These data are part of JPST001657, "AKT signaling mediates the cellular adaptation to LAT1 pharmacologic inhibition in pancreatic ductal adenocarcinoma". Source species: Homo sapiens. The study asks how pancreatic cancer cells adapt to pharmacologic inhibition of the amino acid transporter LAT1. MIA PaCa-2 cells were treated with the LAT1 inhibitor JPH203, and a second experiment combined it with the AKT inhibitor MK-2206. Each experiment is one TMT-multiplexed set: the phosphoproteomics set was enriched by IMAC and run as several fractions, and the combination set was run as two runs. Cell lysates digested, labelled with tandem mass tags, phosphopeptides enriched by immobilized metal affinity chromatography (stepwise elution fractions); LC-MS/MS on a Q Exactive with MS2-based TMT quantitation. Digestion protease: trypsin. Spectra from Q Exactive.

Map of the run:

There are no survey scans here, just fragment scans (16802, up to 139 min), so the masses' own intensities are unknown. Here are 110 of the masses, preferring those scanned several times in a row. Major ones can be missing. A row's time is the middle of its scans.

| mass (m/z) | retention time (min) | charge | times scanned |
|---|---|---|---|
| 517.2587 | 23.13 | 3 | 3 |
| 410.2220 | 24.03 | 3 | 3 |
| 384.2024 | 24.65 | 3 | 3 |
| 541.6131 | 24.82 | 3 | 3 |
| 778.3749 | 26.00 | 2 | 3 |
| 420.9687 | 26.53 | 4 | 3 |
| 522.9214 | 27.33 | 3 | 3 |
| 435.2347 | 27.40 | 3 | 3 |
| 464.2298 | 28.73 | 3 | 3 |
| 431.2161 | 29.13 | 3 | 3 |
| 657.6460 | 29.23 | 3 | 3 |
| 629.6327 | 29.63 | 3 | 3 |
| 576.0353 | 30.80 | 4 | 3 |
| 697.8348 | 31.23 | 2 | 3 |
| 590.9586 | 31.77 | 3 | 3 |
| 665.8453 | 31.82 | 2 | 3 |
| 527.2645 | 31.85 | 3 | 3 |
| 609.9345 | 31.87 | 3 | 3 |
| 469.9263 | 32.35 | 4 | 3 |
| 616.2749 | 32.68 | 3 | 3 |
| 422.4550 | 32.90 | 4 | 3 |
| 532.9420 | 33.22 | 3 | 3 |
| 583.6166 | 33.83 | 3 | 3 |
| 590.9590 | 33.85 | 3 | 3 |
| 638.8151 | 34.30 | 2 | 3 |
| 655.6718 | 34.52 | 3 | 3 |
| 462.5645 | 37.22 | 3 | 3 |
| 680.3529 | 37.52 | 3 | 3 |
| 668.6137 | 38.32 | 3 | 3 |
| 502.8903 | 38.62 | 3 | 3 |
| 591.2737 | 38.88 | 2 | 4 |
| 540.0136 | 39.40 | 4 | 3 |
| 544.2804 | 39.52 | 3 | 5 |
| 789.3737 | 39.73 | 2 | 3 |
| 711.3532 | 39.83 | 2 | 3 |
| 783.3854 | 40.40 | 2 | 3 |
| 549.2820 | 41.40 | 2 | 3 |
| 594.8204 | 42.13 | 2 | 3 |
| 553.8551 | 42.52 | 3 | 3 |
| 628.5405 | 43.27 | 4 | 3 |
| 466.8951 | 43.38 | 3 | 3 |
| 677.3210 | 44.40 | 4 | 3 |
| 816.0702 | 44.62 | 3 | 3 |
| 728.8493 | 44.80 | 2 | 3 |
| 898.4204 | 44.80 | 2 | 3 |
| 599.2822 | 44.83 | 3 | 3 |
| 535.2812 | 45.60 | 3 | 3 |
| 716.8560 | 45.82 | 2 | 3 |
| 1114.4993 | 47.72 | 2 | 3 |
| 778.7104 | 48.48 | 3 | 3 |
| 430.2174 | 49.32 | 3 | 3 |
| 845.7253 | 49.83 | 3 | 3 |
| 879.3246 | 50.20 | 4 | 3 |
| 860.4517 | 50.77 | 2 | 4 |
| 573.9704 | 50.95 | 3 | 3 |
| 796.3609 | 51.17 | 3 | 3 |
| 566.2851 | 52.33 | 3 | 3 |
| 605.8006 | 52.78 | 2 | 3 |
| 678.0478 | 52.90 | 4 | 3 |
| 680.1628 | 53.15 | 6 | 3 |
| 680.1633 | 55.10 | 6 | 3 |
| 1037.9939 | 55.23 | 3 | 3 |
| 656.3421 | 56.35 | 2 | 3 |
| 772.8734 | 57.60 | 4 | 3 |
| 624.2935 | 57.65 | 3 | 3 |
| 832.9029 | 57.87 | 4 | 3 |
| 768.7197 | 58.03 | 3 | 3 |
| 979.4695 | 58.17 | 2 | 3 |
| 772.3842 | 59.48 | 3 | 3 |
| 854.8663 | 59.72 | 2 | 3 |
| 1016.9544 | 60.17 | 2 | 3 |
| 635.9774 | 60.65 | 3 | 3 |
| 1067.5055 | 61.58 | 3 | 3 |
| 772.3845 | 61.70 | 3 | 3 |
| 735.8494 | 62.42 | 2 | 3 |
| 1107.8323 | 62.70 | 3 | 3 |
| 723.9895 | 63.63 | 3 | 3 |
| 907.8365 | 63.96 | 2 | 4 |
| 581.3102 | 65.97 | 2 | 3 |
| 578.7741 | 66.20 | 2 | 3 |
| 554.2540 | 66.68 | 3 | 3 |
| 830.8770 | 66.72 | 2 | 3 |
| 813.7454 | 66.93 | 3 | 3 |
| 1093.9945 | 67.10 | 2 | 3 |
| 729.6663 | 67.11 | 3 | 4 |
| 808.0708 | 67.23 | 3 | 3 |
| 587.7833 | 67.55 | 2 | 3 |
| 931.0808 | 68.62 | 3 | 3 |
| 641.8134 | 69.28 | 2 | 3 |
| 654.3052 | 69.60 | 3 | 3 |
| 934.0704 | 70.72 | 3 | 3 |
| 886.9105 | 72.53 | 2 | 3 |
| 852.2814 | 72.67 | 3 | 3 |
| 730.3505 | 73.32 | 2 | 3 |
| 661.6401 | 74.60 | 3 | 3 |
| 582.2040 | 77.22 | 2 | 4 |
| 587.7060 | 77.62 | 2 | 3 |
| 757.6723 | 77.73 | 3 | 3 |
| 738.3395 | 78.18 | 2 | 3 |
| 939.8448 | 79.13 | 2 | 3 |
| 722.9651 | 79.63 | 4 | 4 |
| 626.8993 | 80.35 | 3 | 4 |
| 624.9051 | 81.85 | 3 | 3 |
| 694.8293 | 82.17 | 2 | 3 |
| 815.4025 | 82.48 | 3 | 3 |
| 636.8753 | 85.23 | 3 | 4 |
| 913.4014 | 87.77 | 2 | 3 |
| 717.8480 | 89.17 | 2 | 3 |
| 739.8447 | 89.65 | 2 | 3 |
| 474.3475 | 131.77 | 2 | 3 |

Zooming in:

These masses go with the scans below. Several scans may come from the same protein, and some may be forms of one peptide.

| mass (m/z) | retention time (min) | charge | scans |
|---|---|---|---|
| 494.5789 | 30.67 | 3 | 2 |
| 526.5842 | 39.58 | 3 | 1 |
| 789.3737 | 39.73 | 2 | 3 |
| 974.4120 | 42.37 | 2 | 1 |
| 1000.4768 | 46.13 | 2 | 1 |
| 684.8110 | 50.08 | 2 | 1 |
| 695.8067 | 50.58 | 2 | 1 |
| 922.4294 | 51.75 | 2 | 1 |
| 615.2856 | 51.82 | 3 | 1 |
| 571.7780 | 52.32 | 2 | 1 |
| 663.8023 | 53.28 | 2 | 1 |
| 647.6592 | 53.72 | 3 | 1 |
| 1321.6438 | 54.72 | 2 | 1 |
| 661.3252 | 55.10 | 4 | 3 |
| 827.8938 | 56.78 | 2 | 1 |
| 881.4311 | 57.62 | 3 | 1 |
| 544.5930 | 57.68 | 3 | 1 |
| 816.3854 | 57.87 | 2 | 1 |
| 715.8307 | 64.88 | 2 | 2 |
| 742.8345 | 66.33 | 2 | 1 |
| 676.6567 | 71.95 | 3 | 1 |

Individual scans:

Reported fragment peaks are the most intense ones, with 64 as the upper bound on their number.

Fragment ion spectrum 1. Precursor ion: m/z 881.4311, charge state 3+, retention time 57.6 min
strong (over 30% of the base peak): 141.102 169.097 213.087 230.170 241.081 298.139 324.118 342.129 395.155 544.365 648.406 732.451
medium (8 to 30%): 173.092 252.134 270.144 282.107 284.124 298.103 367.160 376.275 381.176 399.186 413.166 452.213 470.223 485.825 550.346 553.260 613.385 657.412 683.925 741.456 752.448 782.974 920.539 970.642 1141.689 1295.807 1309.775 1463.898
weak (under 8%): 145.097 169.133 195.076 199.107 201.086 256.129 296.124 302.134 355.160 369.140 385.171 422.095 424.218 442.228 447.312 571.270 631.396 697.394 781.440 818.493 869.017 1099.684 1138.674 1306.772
Likeliest peptide: [Acetyl]-S[Phospho]ETAPAETATPAPVEK[TMT6plex]S[Phospho]PAK[TMT6plex] (strong) / [Acetyl]-SET[Phospho]APAETATPAPVEK[TMT6plex]S[Phospho]PAK[TMT6plex] (very weak)
The fragments leave the site open.
Protein: Histone H1.5 (H1-5, P16401)
What each peak is for the first candidate: 732.451 y10-H3PO4 2+, 648.406 y8-H3PO4 2+, 298.139 int(PAE), 544.365 y3, 230.170 tag ion, 241.081 b2-H3PO4, 342.129 b3-H3PO4, 376.275 y1, 399.186 int(ETAP), 782.974 y11-H3PO4 2+, 1295.807 y8-H3PO4, 270.144 int(TAP), 485.825 y5-H3PO4 2+, 683.925 y9-H3PO4 2+, 613.385 y4-H3PO4, 413.166 b4-H3PO4, 470.223 int(PAETA), 284.124 int(ETA-H2O), 1463.898 y10-H3PO4, 252.134 int(TAP-H2O), 550.346 y6-H3PO4 2+, 970.642 y5-H3PO4, 818.493 y12-H3PO4 2+, 869.017 y13-H3PO4 2+, 302.134 int(ETA), 1099.684 y6-H3PO4, 697.394 y8 2+, 422.095 b3-H2O, 781.440 y10 2+, 571.270 int(PAETAT), 447.312 y2

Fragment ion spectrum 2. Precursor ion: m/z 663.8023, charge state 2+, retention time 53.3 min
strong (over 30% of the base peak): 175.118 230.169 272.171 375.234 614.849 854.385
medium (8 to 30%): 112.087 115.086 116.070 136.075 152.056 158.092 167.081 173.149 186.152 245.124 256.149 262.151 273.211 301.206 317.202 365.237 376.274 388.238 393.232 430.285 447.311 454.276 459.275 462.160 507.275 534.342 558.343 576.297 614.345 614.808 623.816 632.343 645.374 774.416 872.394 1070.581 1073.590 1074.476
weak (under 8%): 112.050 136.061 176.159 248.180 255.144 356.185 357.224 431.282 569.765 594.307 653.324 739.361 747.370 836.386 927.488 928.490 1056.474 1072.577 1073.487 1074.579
Likeliest peptide: [TMT6plex]-YNS[Phospho]YDISR (very strong)
Protein: DENN domain-containing protein 5B (DENND5B, Q6ZUT9)
What each peak is: 230.169 tag ion, 175.118 y1, 854.385 b5-H3PO4, 375.234 y3, 158.092 y1-NH3, 393.232 b1, 614.808 parent-H3PO4 2+, 507.275 b2, 576.297 b3-H3PO4, 112.087 immonium R-NH3, 245.124 y2-NH3, 136.075 immonium Y, 262.151 y2, 365.237 a1, 357.224 y3-H2O, 836.386 y7-H3PO4, 653.324 y5, 739.361 b4-H3PO4

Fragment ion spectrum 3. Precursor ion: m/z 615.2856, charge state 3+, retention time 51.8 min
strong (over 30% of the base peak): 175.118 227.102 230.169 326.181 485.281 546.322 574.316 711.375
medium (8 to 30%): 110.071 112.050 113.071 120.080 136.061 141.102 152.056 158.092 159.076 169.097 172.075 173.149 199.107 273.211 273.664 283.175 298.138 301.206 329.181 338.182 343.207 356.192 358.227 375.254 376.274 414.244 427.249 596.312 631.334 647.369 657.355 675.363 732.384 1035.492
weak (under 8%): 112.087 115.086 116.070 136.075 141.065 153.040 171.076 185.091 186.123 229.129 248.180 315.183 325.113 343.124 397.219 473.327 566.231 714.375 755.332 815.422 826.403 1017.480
Likeliest peptide: [TMT6plex]-AGS[Phospho]FTGTSDPEAAPAR (very strong)
Protein: Centrosomal protein of 170 kDa protein B (CEP170B, Q9Y4F5)
What each peak is: 711.375 y7, 485.281 y5, 230.169 tag ion, 175.118 y1, 574.316 b4-H3PO4, 326.181 y3-NH3, 227.102 int(PE), 343.207 y3, 427.249 b3-H3PO4, 199.107 int(PE-CO), 675.363 b5-H3PO4, 358.227 b2, 414.244 y4, 298.138 int(PEA), 301.206 b1, 732.384 b6-H3PO4, 159.076 int(TG), 169.097 int(AP), 1035.492 b9-H3PO4, 596.312 y6-H2O, 356.192 y7 2+, 158.092 y1-NH3, 273.211 a1, 141.102 int(AP-CO), 120.080 immonium F, 229.129 y2-NH3, 112.087 immonium R-NH3, 141.065 int(TG-H2O), 397.219 y4-NH3, 755.332 b5-H2O, 826.403 y8

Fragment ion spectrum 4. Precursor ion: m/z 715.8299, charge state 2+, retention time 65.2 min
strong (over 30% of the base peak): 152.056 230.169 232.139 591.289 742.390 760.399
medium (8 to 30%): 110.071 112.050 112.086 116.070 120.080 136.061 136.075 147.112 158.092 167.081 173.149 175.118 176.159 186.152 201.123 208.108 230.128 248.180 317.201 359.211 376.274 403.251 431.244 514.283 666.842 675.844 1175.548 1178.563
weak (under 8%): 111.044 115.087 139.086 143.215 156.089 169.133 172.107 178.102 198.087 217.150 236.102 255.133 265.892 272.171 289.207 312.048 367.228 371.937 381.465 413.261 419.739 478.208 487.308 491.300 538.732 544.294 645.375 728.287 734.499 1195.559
Likeliest peptide: [TMT6plex]-SNT[Phospho]LDIMDGR (very strong)
Protein: Protein furry homolog-like (FRYL, O94915)
What each peak is: 230.169 tag ion, 232.139 y2, 591.289 y5, 742.390 b5-H3PO4, 175.118 y1, 514.283 b3-H3PO4, 666.842 parent-H3PO4 2+, 317.201 b1, 158.092 y1-NH3, 112.086 immonium R-NH3, 403.251 a2, 431.244 b2, 289.207 a1, 478.208 y4

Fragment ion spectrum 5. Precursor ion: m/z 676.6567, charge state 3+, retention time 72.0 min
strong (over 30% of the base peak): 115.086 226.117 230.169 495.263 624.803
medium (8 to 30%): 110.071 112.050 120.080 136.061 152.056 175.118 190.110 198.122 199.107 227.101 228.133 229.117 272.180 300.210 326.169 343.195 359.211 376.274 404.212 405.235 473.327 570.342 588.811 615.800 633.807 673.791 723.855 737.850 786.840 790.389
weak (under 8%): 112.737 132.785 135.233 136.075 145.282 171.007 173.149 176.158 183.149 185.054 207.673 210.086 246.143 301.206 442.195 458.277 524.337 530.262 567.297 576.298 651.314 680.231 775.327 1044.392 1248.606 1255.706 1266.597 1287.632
Likeliest peptide: [TMT6plex]-EYERVT[Phospho]SGDPELPQV (strong) / [TMT6plex]-EYERVTS[Phospho]GDPELPQV (very weak)
The fragments leave the site open.
Protein: Proepiregulin (EREG, O14944)
What each peak is for the first candidate: 624.803 b9-H3PO4 2+, 230.169 tag ion, 495.263 b6-H3PO4 2+, 343.195 y3, 737.850 b11-H3PO4 2+, 673.791 b9 2+, 228.133 y2-H2O, 404.212 b4 2+, 326.169 y3-NH3, 229.117 y2-NH3, 359.211 b1, 790.389 b4-NH3, 786.840 b11 2+, 1248.606 b9-H3PO4, 136.075 immonium Y, 246.143 y2, 651.314 b3

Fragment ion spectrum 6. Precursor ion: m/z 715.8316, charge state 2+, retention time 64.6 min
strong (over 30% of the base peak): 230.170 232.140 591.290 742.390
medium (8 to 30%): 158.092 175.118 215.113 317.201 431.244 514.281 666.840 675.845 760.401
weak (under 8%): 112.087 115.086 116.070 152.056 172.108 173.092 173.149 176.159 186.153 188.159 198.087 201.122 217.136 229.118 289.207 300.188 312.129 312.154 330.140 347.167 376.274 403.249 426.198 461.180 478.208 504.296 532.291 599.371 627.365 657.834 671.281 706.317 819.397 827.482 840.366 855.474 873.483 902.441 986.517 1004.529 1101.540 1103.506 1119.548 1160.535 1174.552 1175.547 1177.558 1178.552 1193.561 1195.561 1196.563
Same precursor as scan 4. The peaks in common include scan 4's b1, b2, y1, y2, y4 and y5.
Likeliest peptide: [TMT6plex]-SNT[Phospho]LDIMDGR (very strong)
Protein: Protein furry homolog-like (FRYL, O94915)
What each peak is: 232.140 y2, 742.390 b5-H3PO4, 591.290 y5, 230.170 tag ion, 514.281 b3-H3PO4, 666.840 parent-H3PO4 2+, 175.118 y1, 158.092 y1-NH3, 215.113 y2-NH3, 317.201 b1, 431.244 b2, 112.087 immonium R-NH3, 1101.540 b8-H3PO4, 819.397 y7, 706.317 y6, 855.474 b6-H3PO4, 289.207 a1, 840.366 b5, 330.140 y3-NH3, 627.365 b4-H3PO4, 403.249 a2, 347.167 y3, 902.441 y8-H3PO4, 201.122 int(LD-CO), 478.208 y4, 229.118 int(LD), 461.180 y4-NH3, 986.517 b7-H3PO4

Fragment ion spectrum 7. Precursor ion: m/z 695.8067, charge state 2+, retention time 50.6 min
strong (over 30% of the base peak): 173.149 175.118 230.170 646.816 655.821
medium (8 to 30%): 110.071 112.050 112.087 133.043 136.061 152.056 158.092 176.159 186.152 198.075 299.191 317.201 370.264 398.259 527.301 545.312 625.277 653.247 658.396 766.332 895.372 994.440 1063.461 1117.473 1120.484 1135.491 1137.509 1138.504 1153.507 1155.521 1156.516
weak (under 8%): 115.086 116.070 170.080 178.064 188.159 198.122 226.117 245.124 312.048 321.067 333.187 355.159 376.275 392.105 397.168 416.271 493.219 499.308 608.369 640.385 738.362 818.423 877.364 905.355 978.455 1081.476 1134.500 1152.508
Likeliest peptide: [TMT6plex]-S[Phospho]VELC[Carbamidomethyl]C[Carbamidomethyl]ASR (very strong)
Protein: Centrosomal protein of 170 kDa protein B (CEP170B, Q9Y4F5)
What each peak is: 230.170 tag ion, 646.816 parent-H3PO4 2+, 175.118 y1, 766.332 y6, 133.043 immonium C(cam), 527.301 b3-H3PO4, 895.372 y7, 158.092 y1-NH3, 994.440 y8, 112.087 immonium R-NH3, 653.247 y5, 398.259 b2-H3PO4, 625.277 b3, 245.124 y2-NH3, 397.168 b1, 738.362 b4, 640.385 b4-H3PO4, 333.187 y3, 493.219 y4, 877.364 y7-H2O, 392.105 int(C[Carbamidomethyl]C[Carbamidomethyl]A)

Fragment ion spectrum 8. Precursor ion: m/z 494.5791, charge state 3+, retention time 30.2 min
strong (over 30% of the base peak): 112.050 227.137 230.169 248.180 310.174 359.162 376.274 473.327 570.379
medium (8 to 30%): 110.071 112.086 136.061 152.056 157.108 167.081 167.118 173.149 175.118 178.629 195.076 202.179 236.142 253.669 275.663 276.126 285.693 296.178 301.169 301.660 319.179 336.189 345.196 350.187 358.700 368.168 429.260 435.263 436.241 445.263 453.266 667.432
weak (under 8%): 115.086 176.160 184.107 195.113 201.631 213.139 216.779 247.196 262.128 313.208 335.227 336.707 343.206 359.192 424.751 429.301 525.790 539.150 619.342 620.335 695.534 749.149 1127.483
Likeliest peptide: unknown

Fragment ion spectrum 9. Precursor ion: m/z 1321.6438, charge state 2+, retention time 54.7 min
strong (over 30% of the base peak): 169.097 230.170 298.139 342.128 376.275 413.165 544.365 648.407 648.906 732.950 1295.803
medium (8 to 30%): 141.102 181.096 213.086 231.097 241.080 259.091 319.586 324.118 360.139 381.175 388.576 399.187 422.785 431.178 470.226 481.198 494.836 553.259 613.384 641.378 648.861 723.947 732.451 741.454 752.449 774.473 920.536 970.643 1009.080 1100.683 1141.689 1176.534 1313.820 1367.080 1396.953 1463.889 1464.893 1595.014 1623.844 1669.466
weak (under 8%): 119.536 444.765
Likeliest peptide: [Acetyl]-SETAPAETAT[Phospho]PAPVEK[TMT6plex]S[Phospho]PAK[TMT6plex] (moderate) / [Acetyl]-SETAPAET[Phospho]ATPAPVEK[TMT6plex]S[Phospho]PAK[TMT6plex] (very weak)
The fragments leave the site open.
Protein: Histone H1.5 (H1-5, P16401)
What each peak is for the first candidate: 342.128 b3-H2O, 230.170 tag ion, 544.365 y3, 413.165 b4-H2O, 732.950 y10-H3PO4 2+ isotope, 1295.803 y8-H3PO4, 298.139 int(PAE), 376.275 y1, 732.451 y10-H3PO4 2+, 970.643 y5-H3PO4, 399.187 int(ETAP), 613.384 y4-H3PO4, 241.080 b2-H2O, 1464.893 y10-H3PO4 isotope, 1463.889 y10-H3PO4, 360.139 b3, 259.091 b2, 470.226 int(PAETA), 431.178 b4, 231.097 a2

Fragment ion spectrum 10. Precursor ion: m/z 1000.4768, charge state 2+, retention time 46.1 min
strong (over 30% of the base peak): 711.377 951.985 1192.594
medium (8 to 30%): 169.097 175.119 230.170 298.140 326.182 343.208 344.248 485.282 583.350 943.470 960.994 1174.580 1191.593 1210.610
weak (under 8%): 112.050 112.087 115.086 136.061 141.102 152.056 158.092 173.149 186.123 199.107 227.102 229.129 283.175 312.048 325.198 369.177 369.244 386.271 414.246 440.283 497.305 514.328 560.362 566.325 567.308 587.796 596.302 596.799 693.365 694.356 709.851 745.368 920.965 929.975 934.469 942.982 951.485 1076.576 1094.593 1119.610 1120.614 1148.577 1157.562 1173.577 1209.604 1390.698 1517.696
Against scan 3, this peptide measures about 156.10 Da heavier. Shared peaks include that scan's y1, y3, y4, y5 and y7. Moved by the same mass: that scan's b2 to 514.328 (b3 here).
Likeliest peptide: [TMT6plex]-RAGS[Phospho]FTGTSDPEAAPAR (moderate) / [TMT6plex]-RAGSFTGTS[Phospho]DPEAAPAR (very weak) / [TMT6plex]-RAGSFT[Phospho]GTSDPEAAPAR (very weak) / [TMT6plex]-RAGSFTGT[Phospho]SDPEAAPAR (very weak)
The fragments leave the site open.
Protein: Centrosomal protein of 170 kDa protein B (CEP170B, Q9Y4F5)
What each peak is for the first candidate: 711.377 y7, 1192.594 b10-H3PO4 isotope, 326.182 y3-NH3, 1191.593 b10-H3PO4, 485.282 y5, 175.119 y1, 230.170 tag ion, 343.208 y3, 583.350 b4-H3PO4, 298.140 int(PEA), 169.097 int(AP), 596.799 b10-H3PO4 2+ isotope, 369.177 int(PEAA), 386.271 b1, 227.102 int(PE), 596.302 b10-H3PO4 2+, 158.092 y1-NH3, 694.356 y7-NH3, 414.246 y4, 1076.576 b9-H3PO4, 693.365 y7-H2O, 112.087 immonium R-NH3, 951.485 parent-H3PO4 2+, 141.102 int(AP-CO), 199.107 int(PE-CO), 229.129 y2-NH3, 440.283 b2-NH3, 497.305 b3-NH3, 325.198 y3-H2O, 514.328 b3

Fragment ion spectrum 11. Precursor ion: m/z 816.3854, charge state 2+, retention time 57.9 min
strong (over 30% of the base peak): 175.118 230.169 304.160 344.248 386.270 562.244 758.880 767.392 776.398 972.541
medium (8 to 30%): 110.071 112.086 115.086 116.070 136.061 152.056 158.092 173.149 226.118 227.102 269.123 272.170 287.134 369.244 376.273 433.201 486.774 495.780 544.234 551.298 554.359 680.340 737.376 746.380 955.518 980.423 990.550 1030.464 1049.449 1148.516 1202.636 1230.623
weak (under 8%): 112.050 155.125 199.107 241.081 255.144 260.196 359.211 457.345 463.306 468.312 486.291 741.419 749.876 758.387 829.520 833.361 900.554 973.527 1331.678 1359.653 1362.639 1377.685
Likeliest peptide: [TMT6plex]-RVS[Phospho]FGVDEEER (very strong)
Protein: MICOS complex subunit MIC25 (CHCHD6, Q9BRQ6)
What each peak is: 767.392 parent-H3PO4 2+, 175.118 y1, 230.169 tag ion, 304.160 y2, 562.244 y4, 386.270 b1, 972.541 b7-H3PO4, 486.774 b7-H3PO4 2+, 680.340 b10-H3PO4 2+, 1148.516 y10-H3PO4, 433.201 y3, 112.086 immonium R-NH3, 1049.449 y9-H3PO4, 158.092 y1-NH3, 554.359 b3-H3PO4, 980.423 y8, 551.298 b8-H3PO4 2+, 544.234 y4-H2O, 1230.623 b9-H3PO4, 287.134 y2-NH3, 457.345 a2, 468.312 b2-NH3, 833.361 y7

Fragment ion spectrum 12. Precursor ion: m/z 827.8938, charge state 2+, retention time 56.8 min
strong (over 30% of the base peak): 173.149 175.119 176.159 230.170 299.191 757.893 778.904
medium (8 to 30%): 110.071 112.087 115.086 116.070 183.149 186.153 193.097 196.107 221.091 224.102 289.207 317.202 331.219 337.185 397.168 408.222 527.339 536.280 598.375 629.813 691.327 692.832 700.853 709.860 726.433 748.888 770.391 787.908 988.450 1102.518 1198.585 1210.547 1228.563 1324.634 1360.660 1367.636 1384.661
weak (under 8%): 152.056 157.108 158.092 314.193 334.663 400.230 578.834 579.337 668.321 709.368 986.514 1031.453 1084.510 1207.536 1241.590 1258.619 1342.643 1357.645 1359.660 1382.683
Likeliest peptide: [TMT6plex]-S[Phospho]PLAQMEEERR (strong)
Protein: Septin-7 (SEPTIN7, Q16181)
What each peak is: 175.119 y1, 230.170 tag ion, 778.904 parent-H3PO4 2+, 397.168 b1, 112.087 immonium R-NH3, 331.219 y2, 629.813 y10 2+, 1031.453 y8-NH3, 1382.683 b10-H3PO4, 1258.619 y10, 158.092 y1-NH3, 157.108 y1-H2O, 314.193 y2-NH3, 1241.590 y10-NH3

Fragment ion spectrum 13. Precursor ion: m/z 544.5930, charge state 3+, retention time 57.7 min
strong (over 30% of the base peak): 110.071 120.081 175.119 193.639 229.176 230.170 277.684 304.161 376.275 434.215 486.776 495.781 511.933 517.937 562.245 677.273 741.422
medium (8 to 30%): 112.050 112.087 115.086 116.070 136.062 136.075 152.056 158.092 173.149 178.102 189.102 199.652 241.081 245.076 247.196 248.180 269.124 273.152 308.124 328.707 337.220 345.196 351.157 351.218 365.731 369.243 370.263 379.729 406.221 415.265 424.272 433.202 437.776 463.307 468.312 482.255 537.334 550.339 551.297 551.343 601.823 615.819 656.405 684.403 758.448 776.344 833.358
The same neutral mass as scan 11, in a different charge state and at about the same time. Recurring here: scan 11's y1, y2, y3, y4 and y7.
Likeliest peptide: [TMT6plex]-RVS[Phospho]FGVDEEER (very strong)
Protein: MICOS complex subunit MIC25 (CHCHD6, Q9BRQ6)
What each peak is: 175.119 y1, 230.170 tag ion, 304.161 y2, 486.776 b7-H3PO4 2+, 277.684 b3-H3PO4 2+, 120.081 immonium F, 193.639 b1 2+, 677.273 y5, 511.933 parent-H3PO4 3+, 562.245 y4, 158.092 y1-NH3, 112.087 immonium R-NH3, 833.358 y7, 433.202 y3, 379.729 b5-H3PO4 2+, 245.076 int(DE), 615.819 b9-H3PO4 2+, 468.312 b2-NH3, 351.218 b4-H3PO4 2+, 551.297 b8-H3PO4 2+, 758.448 b5-H3PO4, 776.344 y6

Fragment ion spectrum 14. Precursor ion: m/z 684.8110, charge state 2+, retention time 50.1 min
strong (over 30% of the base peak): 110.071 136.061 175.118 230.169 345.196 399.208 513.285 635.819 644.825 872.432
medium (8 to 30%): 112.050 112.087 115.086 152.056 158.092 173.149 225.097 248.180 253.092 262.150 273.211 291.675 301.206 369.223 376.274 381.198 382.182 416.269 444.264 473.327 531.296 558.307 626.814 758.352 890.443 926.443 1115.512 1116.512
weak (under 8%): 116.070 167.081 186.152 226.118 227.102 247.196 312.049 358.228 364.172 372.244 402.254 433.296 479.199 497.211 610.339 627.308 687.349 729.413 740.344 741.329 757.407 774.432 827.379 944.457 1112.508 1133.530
Likeliest peptide: [TMT6plex]-DVS[Phospho]PFDHSR (very strong)
Protein: Tyrosine-protein phosphatase non-receptor type 1 (PTPN1, P18031)
What each peak is: 399.208 y3, 230.169 tag ion, 345.196 b1, 110.071 immonium H, 175.118 y1, 513.285 b3-H3PO4, 872.432 b6-H3PO4, 635.819 parent-H3PO4 2+, 758.352 y6, 926.443 y8-H3PO4, 444.264 b2, 416.269 a2, 262.150 y2, 225.097 int(HS), 382.182 y3-NH3, 112.087 immonium R-NH3, 381.198 y3-H2O, 158.092 y1-NH3, 253.092 int(DH), 827.379 y7-H3PO4, 497.211 y4-NH3, 610.339 b4-H3PO4, 741.329 y6-NH3, 757.407 b5-H3PO4, 740.344 y6-H2O

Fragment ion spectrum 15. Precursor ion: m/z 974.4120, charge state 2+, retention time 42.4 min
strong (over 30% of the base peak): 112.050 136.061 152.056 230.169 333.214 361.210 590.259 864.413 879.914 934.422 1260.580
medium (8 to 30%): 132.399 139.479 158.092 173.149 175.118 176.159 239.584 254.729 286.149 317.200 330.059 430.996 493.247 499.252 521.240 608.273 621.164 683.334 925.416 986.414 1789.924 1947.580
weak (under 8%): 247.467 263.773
Likeliest peptide: [TMT6plex]-MC[Carbamidomethyl]S[Phospho]PSPDATSGTGSQR (strong) / [TMT6plex]-MC[Carbamidomethyl]SPS[Phospho]PDATSGTGSQR (very weak)
The fragments leave the site open.
Protein: Centrosomal protein of 78 kDa (CEP78, Q5JTW2)
What each peak is for the first candidate: 230.169 tag ion, 590.259 b3-H3PO4, 864.413 y9, 361.210 b1, 1260.580 y13, 333.214 a1, 521.240 b2, 925.416 parent-H3PO4 2+, 175.118 y1, 158.092 y1-NH3, 493.247 a2, 286.149 y2-NH3

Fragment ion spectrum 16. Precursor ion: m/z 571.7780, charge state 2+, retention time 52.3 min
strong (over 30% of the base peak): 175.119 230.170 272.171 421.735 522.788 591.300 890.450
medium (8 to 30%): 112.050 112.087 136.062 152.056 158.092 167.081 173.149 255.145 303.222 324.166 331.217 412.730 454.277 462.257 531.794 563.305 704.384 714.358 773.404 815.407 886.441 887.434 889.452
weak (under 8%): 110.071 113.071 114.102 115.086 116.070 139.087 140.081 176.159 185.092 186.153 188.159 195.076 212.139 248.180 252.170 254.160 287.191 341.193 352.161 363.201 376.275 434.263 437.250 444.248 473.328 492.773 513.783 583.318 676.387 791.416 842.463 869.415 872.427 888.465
Likeliest peptide: [TMT6plex]-TMELS[Phospho]PR (very strong)
Protein: Zinc finger homeobox protein 3 (ZFHX3, Q15911)
What each peak is: 522.788 parent-H3PO4 2+, 272.171 y2, 591.300 b3, 175.119 y1, 230.170 tag ion, 773.404 b5-H3PO4, 462.257 b2, 563.305 a3, 454.277 y4-H3PO4, 331.217 b1, 255.145 y2-NH3, 158.092 y1-NH3, 112.087 immonium R-NH3, 303.222 a1, 704.384 b4, 714.358 y6-H3PO4, 434.263 a2, 341.193 y3-H3PO4, 676.387 a4, 583.318 y5-H3PO4, 444.248 b2-H2O, 254.160 y2-H2O

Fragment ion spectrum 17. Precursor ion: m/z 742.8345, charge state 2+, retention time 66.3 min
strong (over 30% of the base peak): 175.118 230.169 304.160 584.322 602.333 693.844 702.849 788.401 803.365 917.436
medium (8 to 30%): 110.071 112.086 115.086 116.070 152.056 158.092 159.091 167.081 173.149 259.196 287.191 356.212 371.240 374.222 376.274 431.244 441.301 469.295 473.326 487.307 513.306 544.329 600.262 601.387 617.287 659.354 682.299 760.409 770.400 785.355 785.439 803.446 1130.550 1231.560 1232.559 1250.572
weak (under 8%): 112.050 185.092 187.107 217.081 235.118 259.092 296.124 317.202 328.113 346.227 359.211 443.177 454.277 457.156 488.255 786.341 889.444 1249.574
Likeliest peptide: [TMT6plex]-GS[Phospho]LDWPSEER (very strong)
Protein: Centrosomal protein of 170 kDa protein B (CEP170B, Q9Y4F5)
What each peak is: 803.365 y6, 584.322 b4-H3PO4, 230.169 tag ion, 175.118 y1, 304.160 y2, 693.844 parent-H3PO4 2+, 356.212 b2-H3PO4, 617.287 y5, 159.091 immonium W, 158.092 y1-NH3, 770.400 b5-H3PO4, 287.191 b1, 469.295 b3-H3PO4, 682.299 b4, 259.196 a1, 600.262 y5-NH3, 167.081 int(PS-H2O), 112.086 immonium R-NH3, 785.355 y6-H2O, 185.092 int(PS), 217.081 int(SE), 443.177 int(PSEE), 786.341 y6-NH3, 259.092 int(EE)

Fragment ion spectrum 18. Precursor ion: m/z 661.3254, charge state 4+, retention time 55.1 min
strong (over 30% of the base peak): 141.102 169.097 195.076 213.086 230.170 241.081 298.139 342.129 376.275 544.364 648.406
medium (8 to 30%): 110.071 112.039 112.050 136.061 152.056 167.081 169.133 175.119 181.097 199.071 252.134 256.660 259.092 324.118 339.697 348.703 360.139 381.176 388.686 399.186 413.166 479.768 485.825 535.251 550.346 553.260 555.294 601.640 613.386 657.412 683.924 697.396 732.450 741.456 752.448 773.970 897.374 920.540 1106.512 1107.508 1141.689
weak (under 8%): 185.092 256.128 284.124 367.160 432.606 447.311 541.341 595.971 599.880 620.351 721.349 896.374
The same neutral mass as scan 1, at another charge, but 3 min earlier. A modification may sit on another residue here, which would move the fragments between the two sites. Shared peaks include scan 1's y1, y2, y3 and y8 2+.
Likeliest peptide: [Acetyl]-SETAPAETAT[Phospho]PAPVEK[TMT6plex]S[Phospho]PAK[TMT6plex] (moderate) / [Acetyl]-SETAPAET[Phospho]ATPAPVEK[TMT6plex]S[Phospho]PAK[TMT6plex] (very weak)
The fragments leave the site open.
Protein: Histone H1.5 (H1-5, P16401)
What each peak is for the first candidate: 648.406 y8-H3PO4 2+, 342.129 b3-H2O, 230.170 tag ion, 544.364 y3, 241.081 b2-H2O, 376.275 y1, 298.139 int(PAE), 732.450 y10-H3PO4 2+, 550.346 y6-H3PO4 2+, 413.166 b4-H2O, 485.825 y5-H3PO4 2+, 683.924 y9-H3PO4 2+, 613.386 y4-H3PO4, 259.092 b2, 697.396 y8 2+, 360.139 b3, 399.186 int(ETAP), 599.880 y7-H3PO4 2+, 447.311 y2

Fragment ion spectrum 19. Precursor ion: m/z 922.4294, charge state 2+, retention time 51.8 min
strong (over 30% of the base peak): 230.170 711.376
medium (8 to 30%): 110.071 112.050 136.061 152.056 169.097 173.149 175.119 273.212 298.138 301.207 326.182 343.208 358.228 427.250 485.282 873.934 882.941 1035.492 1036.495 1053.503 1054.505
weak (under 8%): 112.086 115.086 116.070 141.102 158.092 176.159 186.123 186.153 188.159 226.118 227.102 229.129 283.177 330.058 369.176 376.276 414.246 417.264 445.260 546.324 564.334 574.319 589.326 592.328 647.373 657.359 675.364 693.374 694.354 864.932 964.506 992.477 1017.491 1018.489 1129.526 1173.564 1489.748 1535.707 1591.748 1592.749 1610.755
Same neutral mass as scan 3, in a different charge state and at about the same time. A modification may sit on another residue here, which would move the fragments between the two sites. Shared peaks include that scan's b1, b2, y1, y3, y4, y5 and y7.
Likeliest peptide: [TMT6plex]-AGSFTGTS[Phospho]DPEAAPAR (weak) / [TMT6plex]-AGSFTGT[Phospho]SDPEAAPAR (weak)
The fragments leave the site open.
Protein: Centrosomal protein of 170 kDa protein B (CEP170B, Q9Y4F5)
What each peak is for the first candidate: 711.376 y7, 230.170 tag ion, 326.182 y3-NH3, 485.282 y5, 175.119 y1, 1036.495 b9-H3PO4 isotope, 1035.492 b9-H3PO4, 301.207 b1, 427.250 b3-H2O, 273.212 a1, 1054.505 y11-H3PO4 isotope, 343.208 y3, 358.228 b2, 1053.503 y11-H3PO4, 298.138 int(PEA), 169.097 int(AP), 574.319 b4-H2O, 369.176 int(PEAA), 227.102 int(PE), 158.092 y1-NH3, 414.246 y4, 112.086 immonium R-NH3, 141.102 int(AP-CO), 693.374 b5, 694.354 y7-NH3, 675.364 b5-H2O, 564.334 a4, 229.129 y2-NH3, 445.260 b3, 417.264 a3, 592.328 b4

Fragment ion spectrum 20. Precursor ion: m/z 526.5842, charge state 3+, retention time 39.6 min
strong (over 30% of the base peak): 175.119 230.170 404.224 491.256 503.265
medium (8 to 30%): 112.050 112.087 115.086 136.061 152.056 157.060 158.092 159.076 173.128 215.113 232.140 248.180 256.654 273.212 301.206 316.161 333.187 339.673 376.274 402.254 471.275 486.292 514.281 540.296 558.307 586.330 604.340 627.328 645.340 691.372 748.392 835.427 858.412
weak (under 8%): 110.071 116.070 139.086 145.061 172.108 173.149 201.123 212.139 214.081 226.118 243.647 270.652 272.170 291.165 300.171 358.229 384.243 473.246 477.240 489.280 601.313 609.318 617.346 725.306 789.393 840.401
Likeliest peptide: [TMT6plex]-ATSS[Phospho]SSGSLSATGR (weak) / [TMT6plex]-ATS[Phospho]SSSGSLSATGR (very weak) / [TMT6plex]-ATSSS[Phospho]SGSLSATGR (very weak)
The fragments leave the site open.
Protein: Lamin-B2 (LMNB2, Q03252)
What each peak is for the first candidate: 491.256 y5, 230.170 tag ion, 175.119 y1, 404.224 y4, 586.330 y6-H2O, 604.340 y6, 158.092 y1-NH3, 301.206 b1, 471.275 b3-H2O, 748.392 y8, 558.307 b4-H3PO4, 333.187 y3, 316.161 y3-NH3, 173.128 int(SL-CO), 273.212 a1, 112.087 immonium R-NH3, 215.113 y2-NH3, 691.372 y7, 232.140 y2, 645.340 b5-H3PO4, 402.254 b2, 159.076 int(SA), 835.427 y9, 384.243 b2-H2O, 201.123 int(SL), 473.246 y5-H2O, 789.393 b7-H3PO4, 145.061 int(SG), 725.306 b5-H2O

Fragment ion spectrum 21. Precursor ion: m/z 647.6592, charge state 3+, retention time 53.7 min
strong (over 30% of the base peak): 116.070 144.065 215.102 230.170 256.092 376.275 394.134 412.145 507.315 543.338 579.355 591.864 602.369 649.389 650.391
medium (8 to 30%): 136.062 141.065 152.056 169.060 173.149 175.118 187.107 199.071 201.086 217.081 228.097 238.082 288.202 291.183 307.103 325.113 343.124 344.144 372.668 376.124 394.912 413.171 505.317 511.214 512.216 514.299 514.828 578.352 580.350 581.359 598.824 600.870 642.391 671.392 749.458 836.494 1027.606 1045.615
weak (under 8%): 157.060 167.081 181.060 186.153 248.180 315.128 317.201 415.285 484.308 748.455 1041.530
Likeliest peptide: unidentified

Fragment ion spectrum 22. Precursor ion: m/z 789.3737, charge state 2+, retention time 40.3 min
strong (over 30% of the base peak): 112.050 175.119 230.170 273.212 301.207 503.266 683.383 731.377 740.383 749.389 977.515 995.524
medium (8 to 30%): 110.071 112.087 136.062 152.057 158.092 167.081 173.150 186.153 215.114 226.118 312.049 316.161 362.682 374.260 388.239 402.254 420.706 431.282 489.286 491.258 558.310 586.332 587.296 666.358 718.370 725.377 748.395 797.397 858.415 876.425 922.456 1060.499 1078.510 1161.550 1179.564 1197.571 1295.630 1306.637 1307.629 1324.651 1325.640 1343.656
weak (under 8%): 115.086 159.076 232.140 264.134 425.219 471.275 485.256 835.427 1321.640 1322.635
Likeliest peptide: [TMT6plex]-ATSS[Phospho]SSGSLSATGR (strong) / [TMT6plex]-ATSSS[Phospho]SGSLSATGR (very weak)
The fragments leave the site open.
Protein: Lamin-B2 (LMNB2, Q03252)
What each peak is for the first candidate: 230.170 tag ion, 740.383 parent-H3PO4 2+, 301.207 b1, 175.119 y1, 273.212 a1, 158.092 y1-NH3, 402.254 b2, 316.161 y3-NH3, 112.087 immonium R-NH3, 922.456 y10, 1179.564 y13-H3PO4, 215.114 y2-NH3, 1078.510 y12-H3PO4, 748.395 y8, 374.260 a2, 876.425 b8-H3PO4, 586.332 y6-H2O, 558.310 b4-H3PO4, 491.258 y5, 489.286 b3, 232.140 y2, 835.427 y9, 471.275 b3-H2O

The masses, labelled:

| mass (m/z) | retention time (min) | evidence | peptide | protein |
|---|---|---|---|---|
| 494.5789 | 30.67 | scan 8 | no label | - |
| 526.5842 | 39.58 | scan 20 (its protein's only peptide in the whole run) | [TMT6plex]-ATSS[Phospho]SSGSLSATGR (site uncertain) | LMNB2 (rests on one peptide) |
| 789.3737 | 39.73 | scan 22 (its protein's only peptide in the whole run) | [TMT6plex]-ATSS[Phospho]SSGSLSATGR (site uncertain) | LMNB2 (rests on one peptide) |
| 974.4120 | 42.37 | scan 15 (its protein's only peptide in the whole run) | [TMT6plex]-MC[Carbamidomethyl]S[Phospho]PSPDATSGTGSQR (site uncertain) | CEP78 (rests on one peptide) |
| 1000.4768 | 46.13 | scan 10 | [TMT6plex]-RAGS[Phospho]FTGTSDPEAAPAR (site uncertain) | CEP170B |
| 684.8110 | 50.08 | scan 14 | [TMT6plex]-DVS[Phospho]PFDHSR | PTPN1 |
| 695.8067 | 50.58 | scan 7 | [TMT6plex]-S[Phospho]VELC[Carbamidomethyl]C[Carbamidomethyl]ASR | CEP170B |
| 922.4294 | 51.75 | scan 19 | [TMT6plex]-AGSFTGTS[Phospho]DPEAAPAR (site uncertain) | CEP170B |
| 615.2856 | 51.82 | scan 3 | [TMT6plex]-AGS[Phospho]FTGTSDPEAAPAR | CEP170B |
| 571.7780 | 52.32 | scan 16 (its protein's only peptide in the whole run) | [TMT6plex]-TMELS[Phospho]PR | ZFHX3 (rests on one peptide) |
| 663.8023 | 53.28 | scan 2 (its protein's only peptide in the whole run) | [TMT6plex]-YNS[Phospho]YDISR | DENND5B (rests on one peptide) |
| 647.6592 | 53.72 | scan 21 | no label | - |
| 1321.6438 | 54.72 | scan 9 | [Acetyl]-SETAPAETAT[Phospho]PAPVEK[TMT6plex]S[Phospho]PAK[TMT6plex] (site uncertain) | H1-5 |
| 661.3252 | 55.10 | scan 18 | [Acetyl]-SETAPAETAT[Phospho]PAPVEK[TMT6plex]S[Phospho]PAK[TMT6plex] (site uncertain) | H1-5 |
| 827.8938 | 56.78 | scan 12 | [TMT6plex]-S[Phospho]PLAQMEEERR | SEPTIN7 |
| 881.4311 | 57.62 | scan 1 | [Acetyl]-S[Phospho]ETAPAETATPAPVEK[TMT6plex]S[Phospho]PAK[TMT6plex] (site uncertain) | H1-5 |
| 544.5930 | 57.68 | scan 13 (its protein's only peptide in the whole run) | [TMT6plex]-RVS[Phospho]FGVDEEER | CHCHD6 (rests on one peptide) |
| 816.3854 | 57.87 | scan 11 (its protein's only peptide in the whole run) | [TMT6plex]-RVS[Phospho]FGVDEEER | CHCHD6 (rests on one peptide) |
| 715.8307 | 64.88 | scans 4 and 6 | [TMT6plex]-SNT[Phospho]LDIMDGR | FRYL |
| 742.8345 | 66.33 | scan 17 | [TMT6plex]-GS[Phospho]LDWPSEER | CEP170B |
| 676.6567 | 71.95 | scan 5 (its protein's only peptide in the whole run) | [TMT6plex]-EYERVT[Phospho]SGDPELPQV (site uncertain) | EREG (rests on one peptide) |

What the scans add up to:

- Scans 3, 7, 10, 17 and 19: 4 peptides of Centrosomal protein of 170 kDa protein B (CEP170B, Q9Y4F5). These scans cover residues 1039-1048, 1176-1192 and 1199-1207 of its 1589 residues.